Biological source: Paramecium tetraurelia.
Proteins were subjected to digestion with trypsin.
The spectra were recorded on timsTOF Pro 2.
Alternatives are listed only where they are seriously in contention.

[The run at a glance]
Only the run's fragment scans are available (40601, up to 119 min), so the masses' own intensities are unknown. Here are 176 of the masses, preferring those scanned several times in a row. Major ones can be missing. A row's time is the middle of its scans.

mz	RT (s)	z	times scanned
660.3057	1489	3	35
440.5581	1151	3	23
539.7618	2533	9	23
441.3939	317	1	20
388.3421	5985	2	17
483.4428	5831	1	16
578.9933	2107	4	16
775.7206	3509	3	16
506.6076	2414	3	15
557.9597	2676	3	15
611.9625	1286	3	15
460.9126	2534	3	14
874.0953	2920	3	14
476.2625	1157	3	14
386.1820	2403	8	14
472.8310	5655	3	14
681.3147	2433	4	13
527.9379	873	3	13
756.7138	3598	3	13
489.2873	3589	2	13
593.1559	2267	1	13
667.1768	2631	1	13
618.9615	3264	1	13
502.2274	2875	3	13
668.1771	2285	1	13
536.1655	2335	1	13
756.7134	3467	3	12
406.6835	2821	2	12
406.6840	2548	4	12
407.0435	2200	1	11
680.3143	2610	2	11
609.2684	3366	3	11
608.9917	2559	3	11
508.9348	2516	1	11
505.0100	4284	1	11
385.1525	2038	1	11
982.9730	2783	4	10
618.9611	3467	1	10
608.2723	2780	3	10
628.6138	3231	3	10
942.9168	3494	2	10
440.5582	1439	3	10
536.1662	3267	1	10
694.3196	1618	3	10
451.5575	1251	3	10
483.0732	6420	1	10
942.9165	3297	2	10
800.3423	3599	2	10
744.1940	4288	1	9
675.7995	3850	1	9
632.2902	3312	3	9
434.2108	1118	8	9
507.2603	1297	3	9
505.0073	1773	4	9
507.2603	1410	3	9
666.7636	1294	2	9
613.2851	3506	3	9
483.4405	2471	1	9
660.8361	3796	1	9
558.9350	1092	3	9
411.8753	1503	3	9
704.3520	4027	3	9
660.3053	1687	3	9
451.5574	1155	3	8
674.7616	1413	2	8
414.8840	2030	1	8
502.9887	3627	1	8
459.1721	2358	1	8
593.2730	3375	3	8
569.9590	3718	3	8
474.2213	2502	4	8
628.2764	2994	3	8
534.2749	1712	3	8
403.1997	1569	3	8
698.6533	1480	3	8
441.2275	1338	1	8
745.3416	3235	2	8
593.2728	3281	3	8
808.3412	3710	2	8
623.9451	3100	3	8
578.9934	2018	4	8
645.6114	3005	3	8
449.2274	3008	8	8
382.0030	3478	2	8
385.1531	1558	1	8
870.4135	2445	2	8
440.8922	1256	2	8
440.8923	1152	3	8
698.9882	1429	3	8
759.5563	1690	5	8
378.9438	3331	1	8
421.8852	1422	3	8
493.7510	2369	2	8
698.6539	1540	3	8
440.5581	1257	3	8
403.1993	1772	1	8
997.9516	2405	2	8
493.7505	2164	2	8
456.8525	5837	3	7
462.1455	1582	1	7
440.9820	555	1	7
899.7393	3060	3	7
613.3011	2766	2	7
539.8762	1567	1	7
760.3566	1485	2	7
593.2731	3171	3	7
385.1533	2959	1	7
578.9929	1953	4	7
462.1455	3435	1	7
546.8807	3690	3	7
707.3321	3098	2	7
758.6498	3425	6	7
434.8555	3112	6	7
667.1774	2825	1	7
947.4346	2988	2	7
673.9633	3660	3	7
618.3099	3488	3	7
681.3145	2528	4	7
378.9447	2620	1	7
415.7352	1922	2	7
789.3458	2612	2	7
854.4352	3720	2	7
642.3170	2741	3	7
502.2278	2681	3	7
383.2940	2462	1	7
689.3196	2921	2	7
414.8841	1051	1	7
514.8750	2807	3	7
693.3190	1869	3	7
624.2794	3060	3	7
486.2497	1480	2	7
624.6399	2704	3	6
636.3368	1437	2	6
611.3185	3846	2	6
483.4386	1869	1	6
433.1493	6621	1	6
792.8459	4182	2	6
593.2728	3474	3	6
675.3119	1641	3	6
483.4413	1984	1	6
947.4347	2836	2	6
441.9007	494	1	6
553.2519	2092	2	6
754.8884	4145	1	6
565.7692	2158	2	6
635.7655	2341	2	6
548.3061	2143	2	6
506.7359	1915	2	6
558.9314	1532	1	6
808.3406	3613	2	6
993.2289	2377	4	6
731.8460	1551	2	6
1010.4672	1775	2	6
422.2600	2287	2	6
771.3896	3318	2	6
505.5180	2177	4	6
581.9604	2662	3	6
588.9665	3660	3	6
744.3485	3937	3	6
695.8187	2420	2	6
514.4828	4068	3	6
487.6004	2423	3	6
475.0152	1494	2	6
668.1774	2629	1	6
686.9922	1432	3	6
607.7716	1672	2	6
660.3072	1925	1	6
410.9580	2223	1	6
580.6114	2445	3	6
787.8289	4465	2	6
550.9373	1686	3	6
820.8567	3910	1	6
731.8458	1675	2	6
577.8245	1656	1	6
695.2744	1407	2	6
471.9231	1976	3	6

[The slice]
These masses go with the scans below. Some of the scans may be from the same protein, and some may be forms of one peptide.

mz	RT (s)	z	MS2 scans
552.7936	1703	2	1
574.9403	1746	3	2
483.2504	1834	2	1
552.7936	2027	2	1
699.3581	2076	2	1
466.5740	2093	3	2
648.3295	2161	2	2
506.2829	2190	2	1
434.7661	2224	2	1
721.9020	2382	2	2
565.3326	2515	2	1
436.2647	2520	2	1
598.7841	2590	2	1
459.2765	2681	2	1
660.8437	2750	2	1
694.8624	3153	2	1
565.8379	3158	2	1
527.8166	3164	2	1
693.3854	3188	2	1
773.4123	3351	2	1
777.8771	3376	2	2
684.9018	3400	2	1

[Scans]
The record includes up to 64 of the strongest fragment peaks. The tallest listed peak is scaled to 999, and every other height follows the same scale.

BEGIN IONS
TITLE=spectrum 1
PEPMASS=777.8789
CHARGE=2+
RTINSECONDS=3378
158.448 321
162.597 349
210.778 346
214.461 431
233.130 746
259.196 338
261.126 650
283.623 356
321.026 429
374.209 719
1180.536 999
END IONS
Proposed peptide: none found

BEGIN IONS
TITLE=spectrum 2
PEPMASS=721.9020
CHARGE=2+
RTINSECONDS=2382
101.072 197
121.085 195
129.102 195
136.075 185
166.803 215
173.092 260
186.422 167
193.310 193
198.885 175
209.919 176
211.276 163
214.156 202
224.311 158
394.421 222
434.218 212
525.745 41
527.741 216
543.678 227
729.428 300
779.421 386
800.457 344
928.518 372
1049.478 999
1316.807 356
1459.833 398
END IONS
Proposed peptide: TATQIQAALAQQAK [90%]
From: Uncharacterized protein (GSPATT00027406001, A0EID6)
Assignments: 101.072 is imm Q | 129.102 is y1-H2O | 173.092 is b2 | 729.428 is y7 | 800.457 is y8 | 928.518 is y9

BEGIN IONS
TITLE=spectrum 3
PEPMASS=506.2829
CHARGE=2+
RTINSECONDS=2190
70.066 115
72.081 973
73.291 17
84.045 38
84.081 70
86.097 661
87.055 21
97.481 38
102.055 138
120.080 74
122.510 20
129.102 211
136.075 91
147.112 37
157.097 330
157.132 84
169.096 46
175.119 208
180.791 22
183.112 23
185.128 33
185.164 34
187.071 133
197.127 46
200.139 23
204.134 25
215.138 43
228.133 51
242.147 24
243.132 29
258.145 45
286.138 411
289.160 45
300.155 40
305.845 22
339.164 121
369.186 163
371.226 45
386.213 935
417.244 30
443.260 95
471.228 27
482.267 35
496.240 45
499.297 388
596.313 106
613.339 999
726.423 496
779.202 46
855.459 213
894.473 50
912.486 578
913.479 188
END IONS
Proposed peptide: VGELNLPNR [99%]
From: NADH:flavin oxidoreductase/NADH oxidase N-terminal domain-containing protein (GSPATT00001737001, A0D6M9)
Assignments: 70.066 is imm P | 72.081 is imm V | 84.045 is imm E-H2O | 86.097 is imm L/I | 87.055 is imm N | 102.055 is imm E | 129.102 is a2 | 157.097 is b2 | 175.119 is y1 | 187.071 is internal GE | 200.139 is internal LN-CO | 215.138 is internal EL-CO | 228.133 is internal LN | 243.132 is internal EL | 258.145 is a3 | 286.138 is b3 | 289.160 is y2 | 300.155 is internal GEL | 369.186 is y3-NH3 | 386.213 is y3 | 482.267 is y4-NH3 | 496.240 is b5-NH3 | 499.297 is y4 | 596.313 is y5-NH3 | 613.339 is y5 | 726.423 is y6 | 855.459 is y7 | 894.473 is y8-H2O | 912.486 is y8

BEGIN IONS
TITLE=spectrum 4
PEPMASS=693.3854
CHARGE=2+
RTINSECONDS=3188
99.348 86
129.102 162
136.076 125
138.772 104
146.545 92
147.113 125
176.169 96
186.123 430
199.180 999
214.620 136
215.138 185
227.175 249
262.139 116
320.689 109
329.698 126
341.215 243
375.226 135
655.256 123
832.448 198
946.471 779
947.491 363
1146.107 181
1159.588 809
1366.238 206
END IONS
Proposed peptide: LINVNQTDILDK [99%]
From: VWFA domain-containing protein (GSPATT00015403001, A0DBV9)
Assignments: 129.102 is y1-H2O | 147.113 is y1 | 199.180 is a2 | 227.175 is b2 | 262.139 is y2 | 341.215 is b3 | 375.226 is y3 | 832.448 is y7 | 946.471 is y8 | 1159.588 is y10

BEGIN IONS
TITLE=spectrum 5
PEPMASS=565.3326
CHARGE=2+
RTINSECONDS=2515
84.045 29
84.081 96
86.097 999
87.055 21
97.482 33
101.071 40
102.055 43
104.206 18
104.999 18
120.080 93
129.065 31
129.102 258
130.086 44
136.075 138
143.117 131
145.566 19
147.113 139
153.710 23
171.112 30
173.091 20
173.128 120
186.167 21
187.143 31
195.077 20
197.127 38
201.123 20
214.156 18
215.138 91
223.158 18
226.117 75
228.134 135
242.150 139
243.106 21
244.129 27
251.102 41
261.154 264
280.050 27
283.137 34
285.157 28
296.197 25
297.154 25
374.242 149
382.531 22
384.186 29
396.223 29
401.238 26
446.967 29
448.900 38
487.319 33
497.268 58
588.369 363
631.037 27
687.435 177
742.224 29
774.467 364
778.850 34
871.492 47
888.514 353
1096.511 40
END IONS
Proposed peptide: AGLNSVTIINK [99%]
From: Oxysterol-binding protein (GSPATT00032336001, A0BU87)
Assignments: 84.081 is imm K-NH3 | 86.097 is imm L/I | 87.055 is imm N | 101.071 is a2 | 129.065 is b2 | 129.102 is y1-H2O | 130.086 is y1-NH3 | 143.117 is internal GL-CO | 147.113 is y1 | 171.112 is internal GL | 173.128 is internal VT-CO | 187.143 is internal TI-CO | 197.127 is internal TI-H2O | 201.123 is internal VT | 214.156 is a3 | 215.138 is internal TI | 228.134 is internal LN | 242.150 is b3 | 244.129 is y2-NH3 | 261.154 is y2 | 285.157 is internal GLN | 374.242 is y3 | 401.238 is internal SVTI | 487.319 is y4 | 588.369 is y5 | 687.435 is y6 | 774.467 is y7 | 871.492 is y8-NH3 | 888.514 is y8

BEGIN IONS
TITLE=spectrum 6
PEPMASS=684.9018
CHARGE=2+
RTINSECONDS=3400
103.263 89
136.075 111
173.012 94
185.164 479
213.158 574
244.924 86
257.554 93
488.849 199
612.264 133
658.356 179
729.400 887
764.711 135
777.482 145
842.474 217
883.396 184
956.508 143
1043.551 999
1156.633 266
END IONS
Proposed peptide: VLISNIANQLQR [90%]
From: TATA-binding protein interacting (TIP20) domain-containing protein (GSPATT00005652001, A0BV39)
Assignments: 185.164 is a2 | 213.158 is b2 | 658.356 is y5 | 729.400 is y6 | 842.474 is y7 | 956.508 is y8 | 1043.551 is y9 | 1156.633 is y10

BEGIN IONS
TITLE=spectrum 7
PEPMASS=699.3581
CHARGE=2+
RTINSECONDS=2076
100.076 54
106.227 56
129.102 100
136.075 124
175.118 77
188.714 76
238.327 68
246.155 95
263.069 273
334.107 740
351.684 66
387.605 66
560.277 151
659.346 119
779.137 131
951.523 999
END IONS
Proposed peptide: DM[Oxidation]ALPLHAETGVK [90%]
From: Plectin/eS10 N-terminal domain-containing protein (GSPATT00011063001, A0CXB4)
Assignments: 129.102 is y1-H2O | 263.069 is b2 | 334.107 is b3 | 951.523 is y9

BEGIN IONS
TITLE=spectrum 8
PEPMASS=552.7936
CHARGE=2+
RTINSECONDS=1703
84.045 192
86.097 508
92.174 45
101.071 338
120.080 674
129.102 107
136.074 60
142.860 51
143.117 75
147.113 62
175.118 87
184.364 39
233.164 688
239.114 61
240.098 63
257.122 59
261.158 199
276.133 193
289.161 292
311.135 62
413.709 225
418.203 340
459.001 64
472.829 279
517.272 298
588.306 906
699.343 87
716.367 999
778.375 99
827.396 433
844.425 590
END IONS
Proposed peptide: LFQQAVENR [99%]
From: Uncharacterized protein (GSPATT00027406001, A0EID6)
Assignments: 84.045 is imm E-H2O | 86.097 is imm L/I | 101.071 is imm Q | 120.080 is imm F | 175.118 is y1 | 233.164 is a2 | 257.122 is internal QQ | 261.158 is b2 | 276.133 is internal FQ | 289.161 is y2 | 413.709 is y7-H2O 2+ | 418.203 is y3 | 517.272 is b4 | 588.306 is b5 | 699.343 is y6-NH3 | 716.367 is y6 | 827.396 is y7-NH3 | 844.425 is y7

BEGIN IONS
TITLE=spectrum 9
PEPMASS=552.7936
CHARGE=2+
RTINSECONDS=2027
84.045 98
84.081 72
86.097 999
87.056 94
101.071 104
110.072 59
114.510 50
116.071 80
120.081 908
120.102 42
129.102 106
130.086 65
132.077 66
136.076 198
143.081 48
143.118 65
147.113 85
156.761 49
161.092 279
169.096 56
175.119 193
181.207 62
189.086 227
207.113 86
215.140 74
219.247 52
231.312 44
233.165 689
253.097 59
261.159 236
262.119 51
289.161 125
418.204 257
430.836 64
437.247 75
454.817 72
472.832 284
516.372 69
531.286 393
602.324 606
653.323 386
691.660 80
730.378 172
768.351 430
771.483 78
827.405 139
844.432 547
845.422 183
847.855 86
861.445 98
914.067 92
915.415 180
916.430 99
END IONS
Proposed peptide: LFNQAIENR [99%]
From: a variant or close relative of Uncharacterized protein (GSPATT00027406001, A0EID6)
Assignments: 84.045 is imm E-H2O | 86.097 is imm L/I | 87.056 is imm N | 101.071 is imm Q | 120.081 is imm F | 175.119 is y1 | 233.165 is a2 | 261.159 is b2 | 262.119 is internal FN | 289.161 is y2 | 418.204 is y3 | 531.286 is y4 | 602.324 is y5 | 730.378 is y6 | 827.405 is y7-NH3 | 844.432 is y7

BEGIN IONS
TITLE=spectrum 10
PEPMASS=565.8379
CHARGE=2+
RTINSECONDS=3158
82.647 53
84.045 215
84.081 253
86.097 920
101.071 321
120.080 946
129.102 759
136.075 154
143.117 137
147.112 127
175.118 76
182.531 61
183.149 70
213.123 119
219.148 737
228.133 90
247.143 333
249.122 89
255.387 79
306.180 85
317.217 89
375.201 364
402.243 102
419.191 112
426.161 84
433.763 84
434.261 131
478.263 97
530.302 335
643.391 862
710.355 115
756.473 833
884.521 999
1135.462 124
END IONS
Proposed peptide: FVQIIQNIR [99%]
From: Aminotransferase class V domain-containing protein (GSPATT00034177001, A0C1N3)
Assignments: 84.045 is imm Q-NH3 | 86.097 is imm L/I | 101.071 is imm Q | 120.080 is imm F | 175.118 is y1 | 219.148 is a2 | 228.133 is internal VQ | 247.143 is b2 | 375.201 is b3 | 402.243 is y3 | 434.261 is y7-NH3 2+ | 530.302 is y4 | 643.391 is y5 | 756.473 is y6 | 884.521 is y7

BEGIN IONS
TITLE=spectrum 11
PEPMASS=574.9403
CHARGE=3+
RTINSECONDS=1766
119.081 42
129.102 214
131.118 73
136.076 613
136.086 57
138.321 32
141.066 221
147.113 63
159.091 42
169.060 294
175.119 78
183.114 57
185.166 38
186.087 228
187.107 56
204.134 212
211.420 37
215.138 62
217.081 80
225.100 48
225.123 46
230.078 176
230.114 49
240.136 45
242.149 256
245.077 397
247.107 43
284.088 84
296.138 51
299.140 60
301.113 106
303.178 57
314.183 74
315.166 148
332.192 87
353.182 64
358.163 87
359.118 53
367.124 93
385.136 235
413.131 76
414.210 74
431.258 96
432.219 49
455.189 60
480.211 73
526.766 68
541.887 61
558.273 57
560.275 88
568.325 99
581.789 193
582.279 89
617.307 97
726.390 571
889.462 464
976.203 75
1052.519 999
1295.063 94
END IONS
Proposed peptide: not identified

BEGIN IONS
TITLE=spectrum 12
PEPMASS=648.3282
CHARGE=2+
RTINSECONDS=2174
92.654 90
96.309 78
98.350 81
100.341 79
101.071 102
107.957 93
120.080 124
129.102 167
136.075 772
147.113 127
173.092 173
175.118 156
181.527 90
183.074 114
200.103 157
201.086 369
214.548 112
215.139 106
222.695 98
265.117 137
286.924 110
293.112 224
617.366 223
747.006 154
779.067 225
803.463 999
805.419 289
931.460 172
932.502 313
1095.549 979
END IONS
Proposed peptide: AEYESVLQQTK [95%]
From: a variant or close relative of Uncharacterized protein (GSPATT00027406001, A0EID6)
Assignments: 101.071 is imm Q | 129.102 is y1-H2O | 136.075 is imm Y | 147.113 is y1 | 173.092 is a2 | 183.074 is b2-H2O | 201.086 is b2 | 265.117 is internal EY-CO | 293.112 is internal EY | 617.366 is y5 | 803.463 is y7 | 932.502 is y8 | 1095.549 is y9

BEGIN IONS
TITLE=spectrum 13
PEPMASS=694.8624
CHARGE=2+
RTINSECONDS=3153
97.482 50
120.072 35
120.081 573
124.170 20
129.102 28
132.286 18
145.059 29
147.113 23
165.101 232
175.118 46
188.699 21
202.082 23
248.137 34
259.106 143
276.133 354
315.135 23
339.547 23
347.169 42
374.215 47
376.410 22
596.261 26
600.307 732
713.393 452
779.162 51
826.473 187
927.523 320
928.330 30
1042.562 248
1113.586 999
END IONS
Proposed peptide: FQADTLLPEAQR [99%]
From: Mitochondrial 2-oxoglutarate/malate carrier protein (GSPATT00033936001, A0C0Z3)
Assignments: 120.081 is imm F | 175.118 is y1 | 248.137 is a2 | 259.106 is b2-NH3 | 276.133 is b2 | 347.169 is b3 | 374.215 is y3 | 600.307 is y5 | 713.393 is y6 | 826.473 is y7 | 927.523 is y8 | 1042.562 is y9 | 1113.586 is y10

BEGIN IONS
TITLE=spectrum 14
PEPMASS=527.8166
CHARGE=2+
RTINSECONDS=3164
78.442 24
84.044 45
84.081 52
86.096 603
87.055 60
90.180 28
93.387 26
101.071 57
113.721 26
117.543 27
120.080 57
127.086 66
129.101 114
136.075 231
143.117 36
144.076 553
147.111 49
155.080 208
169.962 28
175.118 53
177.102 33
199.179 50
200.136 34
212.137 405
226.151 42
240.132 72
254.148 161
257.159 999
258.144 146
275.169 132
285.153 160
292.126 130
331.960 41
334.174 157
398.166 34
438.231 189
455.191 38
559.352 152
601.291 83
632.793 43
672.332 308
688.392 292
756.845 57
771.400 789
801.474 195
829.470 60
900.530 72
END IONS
Proposed peptide: GPVIESIIAR [98%]
From: Uncharacterized protein (GSPATT00030936001, A0BQ90)
Assignments: 84.044 is imm E-H2O | 86.096 is imm L/I | 127.086 is a2 | 155.080 is b2 | 175.118 is y1 | 226.151 is a3 | 254.148 is b3 | 559.352 is y5 | 688.392 is y6 | 801.474 is y7

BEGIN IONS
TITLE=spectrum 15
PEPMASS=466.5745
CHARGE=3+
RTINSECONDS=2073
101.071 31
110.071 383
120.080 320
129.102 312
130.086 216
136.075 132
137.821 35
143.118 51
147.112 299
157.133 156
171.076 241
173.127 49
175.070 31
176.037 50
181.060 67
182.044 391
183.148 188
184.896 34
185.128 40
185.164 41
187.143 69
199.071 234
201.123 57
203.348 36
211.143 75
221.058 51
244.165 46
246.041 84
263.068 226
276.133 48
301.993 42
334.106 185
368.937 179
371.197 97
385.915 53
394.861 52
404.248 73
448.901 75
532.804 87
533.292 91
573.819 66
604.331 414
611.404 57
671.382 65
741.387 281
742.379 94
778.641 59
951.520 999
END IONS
Same neutral mass as scan 7, at another charge and at about the same time. The peaks in common include that scan's b2, b3 and y9.
Proposed peptide: DM[Oxidation]ALPLHAETGVK [99%]
From: Plectin/eS10 N-terminal domain-containing protein (GSPATT00011063001, A0CXB4)
Assignments: 110.071 is imm H | 129.102 is y1-H2O | 130.086 is y1-NH3 | 147.112 is y1 | 157.133 is internal AL-CO | 183.148 is internal LP-CO | 185.128 is internal AL | 199.071 is b2-CH4SO | 211.143 is internal LP | 263.068 is b2 | 334.106 is b3 | 371.197 is y7 2+ | 404.248 is y4 | 532.804 is y10 2+ | 533.292 is y5 | 604.331 is y6 | 741.387 is y7 | 951.520 is y9

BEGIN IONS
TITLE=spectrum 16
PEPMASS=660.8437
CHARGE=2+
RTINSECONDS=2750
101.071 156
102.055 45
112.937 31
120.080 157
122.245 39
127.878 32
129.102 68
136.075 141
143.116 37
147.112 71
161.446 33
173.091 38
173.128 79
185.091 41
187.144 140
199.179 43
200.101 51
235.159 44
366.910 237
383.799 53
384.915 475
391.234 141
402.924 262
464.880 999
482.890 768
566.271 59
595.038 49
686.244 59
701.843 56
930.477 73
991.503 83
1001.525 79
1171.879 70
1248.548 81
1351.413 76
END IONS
Proposed peptide: TAFALNEVAQEK [90%]
From: Uncharacterized protein (GSPATT00025671001, A0ECB7)
Assignments: 101.071 is imm Q | 102.055 is imm E | 120.080 is imm F | 129.102 is y1-H2O | 147.112 is y1 | 173.091 is b2 | 930.477 is y8 | 1001.525 is y9

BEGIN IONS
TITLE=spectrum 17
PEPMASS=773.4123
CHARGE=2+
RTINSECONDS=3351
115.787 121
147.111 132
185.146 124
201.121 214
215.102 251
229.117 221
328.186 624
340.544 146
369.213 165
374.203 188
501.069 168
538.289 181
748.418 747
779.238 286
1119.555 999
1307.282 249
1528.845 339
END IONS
Proposed peptide: VDLVEQNPIYVEK [99%]
From: Alpha N-terminal protein methyltransferase 1 (GSPATT00030451001, A0BMP8)
Assignments: 147.111 is y1 | 201.121 is internal DL-CO | 215.102 is b2 | 229.117 is internal DL | 328.186 is b3 | 374.203 is internal PIY | 538.289 is y4 | 748.418 is y6 | 1119.555 is y9

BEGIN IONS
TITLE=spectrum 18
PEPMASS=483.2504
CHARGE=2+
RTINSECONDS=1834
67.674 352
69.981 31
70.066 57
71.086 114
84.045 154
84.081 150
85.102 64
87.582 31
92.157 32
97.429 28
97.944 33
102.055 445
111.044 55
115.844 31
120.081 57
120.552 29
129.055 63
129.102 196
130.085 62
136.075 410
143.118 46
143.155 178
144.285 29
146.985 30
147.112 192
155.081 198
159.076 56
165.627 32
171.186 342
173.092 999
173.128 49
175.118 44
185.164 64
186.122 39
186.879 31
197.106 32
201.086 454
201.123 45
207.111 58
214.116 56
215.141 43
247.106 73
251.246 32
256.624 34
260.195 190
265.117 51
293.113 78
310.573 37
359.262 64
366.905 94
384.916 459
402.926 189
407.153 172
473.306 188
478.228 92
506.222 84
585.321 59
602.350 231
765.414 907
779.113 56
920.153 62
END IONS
Proposed peptide: AEYENVLK [99%]
From: Uncharacterized protein (GSPATT00027406001, A0EID6)
Assignments: 84.045 is imm E-H2O | 84.081 is imm K-NH3 | 102.055 is imm E | 129.102 is y1-H2O | 130.085 is y1-NH3 | 136.075 is imm Y | 147.112 is y1 | 173.092 is a2 | 186.122 is internal NV-CO | 201.086 is b2 | 214.116 is internal NV | 260.195 is y2 | 265.117 is internal EY-CO | 293.113 is internal EY | 359.262 is y3 | 407.153 is internal YEN | 473.306 is y4 | 506.222 is internal YENV | 585.321 is y5-NH3 | 602.350 is y5 | 765.414 is y6

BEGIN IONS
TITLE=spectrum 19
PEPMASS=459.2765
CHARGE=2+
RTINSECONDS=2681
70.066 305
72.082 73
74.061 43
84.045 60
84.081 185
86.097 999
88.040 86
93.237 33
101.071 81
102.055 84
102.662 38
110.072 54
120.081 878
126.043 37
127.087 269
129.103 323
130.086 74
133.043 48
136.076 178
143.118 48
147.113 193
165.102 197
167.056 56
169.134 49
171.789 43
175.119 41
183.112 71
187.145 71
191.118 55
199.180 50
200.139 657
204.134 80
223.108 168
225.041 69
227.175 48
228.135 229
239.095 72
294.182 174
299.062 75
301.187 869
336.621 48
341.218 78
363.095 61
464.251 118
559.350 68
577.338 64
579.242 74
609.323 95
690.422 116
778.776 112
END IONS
Proposed peptide: NLIIYPGK [99%]
From: Aminotransferase class V domain-containing protein (GSPATT00034177001, A0C1N3)
Assignments: 70.066 is imm P | 84.081 is imm K-NH3 | 86.097 is imm L/I | 129.103 is y1-H2O | 130.086 is y1-NH3 | 136.076 is imm Y | 147.113 is y1 | 199.180 is internal LI-CO | 200.139 is a2 | 204.134 is y2 | 227.175 is internal LI | 228.135 is b2 | 301.187 is y3 | 341.218 is b3 | 464.251 is y4 | 577.338 is y5 | 690.422 is y6

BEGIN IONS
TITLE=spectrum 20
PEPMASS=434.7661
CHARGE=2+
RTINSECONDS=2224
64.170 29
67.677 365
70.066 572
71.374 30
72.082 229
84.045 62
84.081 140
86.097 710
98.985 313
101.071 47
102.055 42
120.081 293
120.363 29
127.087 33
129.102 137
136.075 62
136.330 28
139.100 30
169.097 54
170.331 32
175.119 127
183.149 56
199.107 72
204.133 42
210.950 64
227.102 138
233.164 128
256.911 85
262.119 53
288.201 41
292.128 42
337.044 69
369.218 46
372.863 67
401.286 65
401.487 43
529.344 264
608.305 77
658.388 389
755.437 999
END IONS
Proposed peptide: LPEQLIR [99%]
From: TATA-binding protein interacting (TIP20) domain-containing protein (GSPATT00005652001, A0BV39)
Assignments: 70.066 is imm P | 84.045 is imm E-H2O | 86.097 is imm L/I | 101.071 is imm Q | 102.055 is imm E | 175.119 is y1 | 183.149 is a2 | 199.107 is internal PE-CO | 227.102 is internal PE | 288.201 is y2 | 369.218 is y6-H2O 2+ | 401.286 is y3 | 529.344 is y4 | 658.388 is y5 | 755.437 is y6

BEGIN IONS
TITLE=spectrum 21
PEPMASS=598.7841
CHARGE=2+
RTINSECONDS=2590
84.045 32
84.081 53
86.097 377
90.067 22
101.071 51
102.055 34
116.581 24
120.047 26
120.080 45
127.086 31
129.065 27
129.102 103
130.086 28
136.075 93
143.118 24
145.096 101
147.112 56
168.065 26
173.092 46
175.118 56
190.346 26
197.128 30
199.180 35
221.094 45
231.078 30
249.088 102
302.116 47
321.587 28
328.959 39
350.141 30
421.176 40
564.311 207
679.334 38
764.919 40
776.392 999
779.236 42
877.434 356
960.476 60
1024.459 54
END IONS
Proposed peptide: ATM[Oxidation]TPDFLER [99%]
From: Oxysterol-binding protein (GSPATT00032336001, A0BU87)
Assignments: 84.045 is imm E-H2O | 86.097 is imm L/I | 102.055 is imm E | 120.080 is imm F | 145.096 is a2 | 173.092 is b2 | 175.118 is y1 | 221.094 is internal TM[Oxidation]-CO | 231.078 is internal TM[Oxidation]-H2O | 249.088 is internal TM[Oxidation] | 302.116 is b3-H2O | 421.176 is b4 | 564.311 is y4 | 679.334 is y5 | 776.392 is y6 | 877.434 is y7 | 960.476 is y8-CH4SO | 1024.459 is y8

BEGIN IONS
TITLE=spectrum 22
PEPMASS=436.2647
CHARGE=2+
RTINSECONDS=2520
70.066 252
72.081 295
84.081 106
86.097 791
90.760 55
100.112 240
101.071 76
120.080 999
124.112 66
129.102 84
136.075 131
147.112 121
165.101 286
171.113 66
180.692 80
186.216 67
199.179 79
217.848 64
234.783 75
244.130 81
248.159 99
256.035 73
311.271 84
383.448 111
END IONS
Proposed peptide: no confident match

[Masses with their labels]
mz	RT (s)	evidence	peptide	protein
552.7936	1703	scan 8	LFQQAVENR	Uncharacterized protein (A0EID6)
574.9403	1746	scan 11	no label	-
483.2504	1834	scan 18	AEYENVLK	Uncharacterized protein (A0EID6)
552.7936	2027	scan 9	LFNQAIENR	a variant or close relative of Uncharacterized protein (A0EID6)
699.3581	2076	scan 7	DM[Oxidation]ALPLHAETGVK	Plectin/eS10 N-terminal domain-containing protein (A0CXB4)
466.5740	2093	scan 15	DM[Oxidation]ALPLHAETGVK	Plectin/eS10 N-terminal domain-containing protein (A0CXB4)
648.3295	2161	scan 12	AEYESVLQQTK	a variant or close relative of Uncharacterized protein (A0EID6)
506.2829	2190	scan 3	VGELNLPNR	NADH:flavin oxidoreductase/NADH oxidase N-terminal domain-containing protein (A0D6M9)
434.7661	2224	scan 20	LPEQLIR	TATA-binding protein interacting (TIP20) domain-containing protein (A0BV39)
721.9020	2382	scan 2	TATQIQAALAQQAK	Uncharacterized protein (A0EID6)
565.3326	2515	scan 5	AGLNSVTIINK	Oxysterol-binding protein (A0BU87)
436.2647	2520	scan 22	no label	-
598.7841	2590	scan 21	ATM[Oxidation]TPDFLER	Oxysterol-binding protein (A0BU87)
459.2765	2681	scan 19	NLIIYPGK	Aminotransferase class V domain-containing protein (A0C1N3)
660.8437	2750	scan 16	TAFALNEVAQEK	Uncharacterized protein (A0ECB7)
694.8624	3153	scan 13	FQADTLLPEAQR	Mitochondrial 2-oxoglutarate/malate carrier protein (A0C0Z3)
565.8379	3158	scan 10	FVQIIQNIR	Aminotransferase class V domain-containing protein (A0C1N3)
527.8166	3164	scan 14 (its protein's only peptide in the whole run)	GPVIESIIAR	Uncharacterized protein (A0BQ90) (rests on one peptide)
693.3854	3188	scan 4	LINVNQTDILDK	VWFA domain-containing protein (A0DBV9)
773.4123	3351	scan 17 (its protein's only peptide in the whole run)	VDLVEQNPIYVEK	Alpha N-terminal protein methyltransferase 1 (A0BMP8) (rests on one peptide)
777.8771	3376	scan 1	no label	-
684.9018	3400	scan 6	VLISNIANQLQR	TATA-binding protein interacting (TIP20) domain-containing protein (A0BV39)

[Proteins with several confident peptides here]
- Scans 2, 8, 9, 12 and 18: 5 peptides of Uncharacterized protein (GSPATT00027406001, A0EID6) or of its close relatives.
- Scans 5 and 21: 2 peptides of Oxysterol-binding protein (GSPATT00032336001, A0BU87). These scans cover residues 173-182 and 257-267 of its 428 residues.
- Scans 6 and 20: 2 peptides of TATA-binding protein interacting (TIP20) domain-containing protein (GSPATT00005652001, A0BV39). These scans cover residues 687-698 and 755-761 of its 1175 residues.
- Scans 10 and 19: 2 peptides of Aminotransferase class V domain-containing protein (GSPATT00034177001, A0C1N3). These scans cover residues 31-39 and 319-326 of its 387 residues.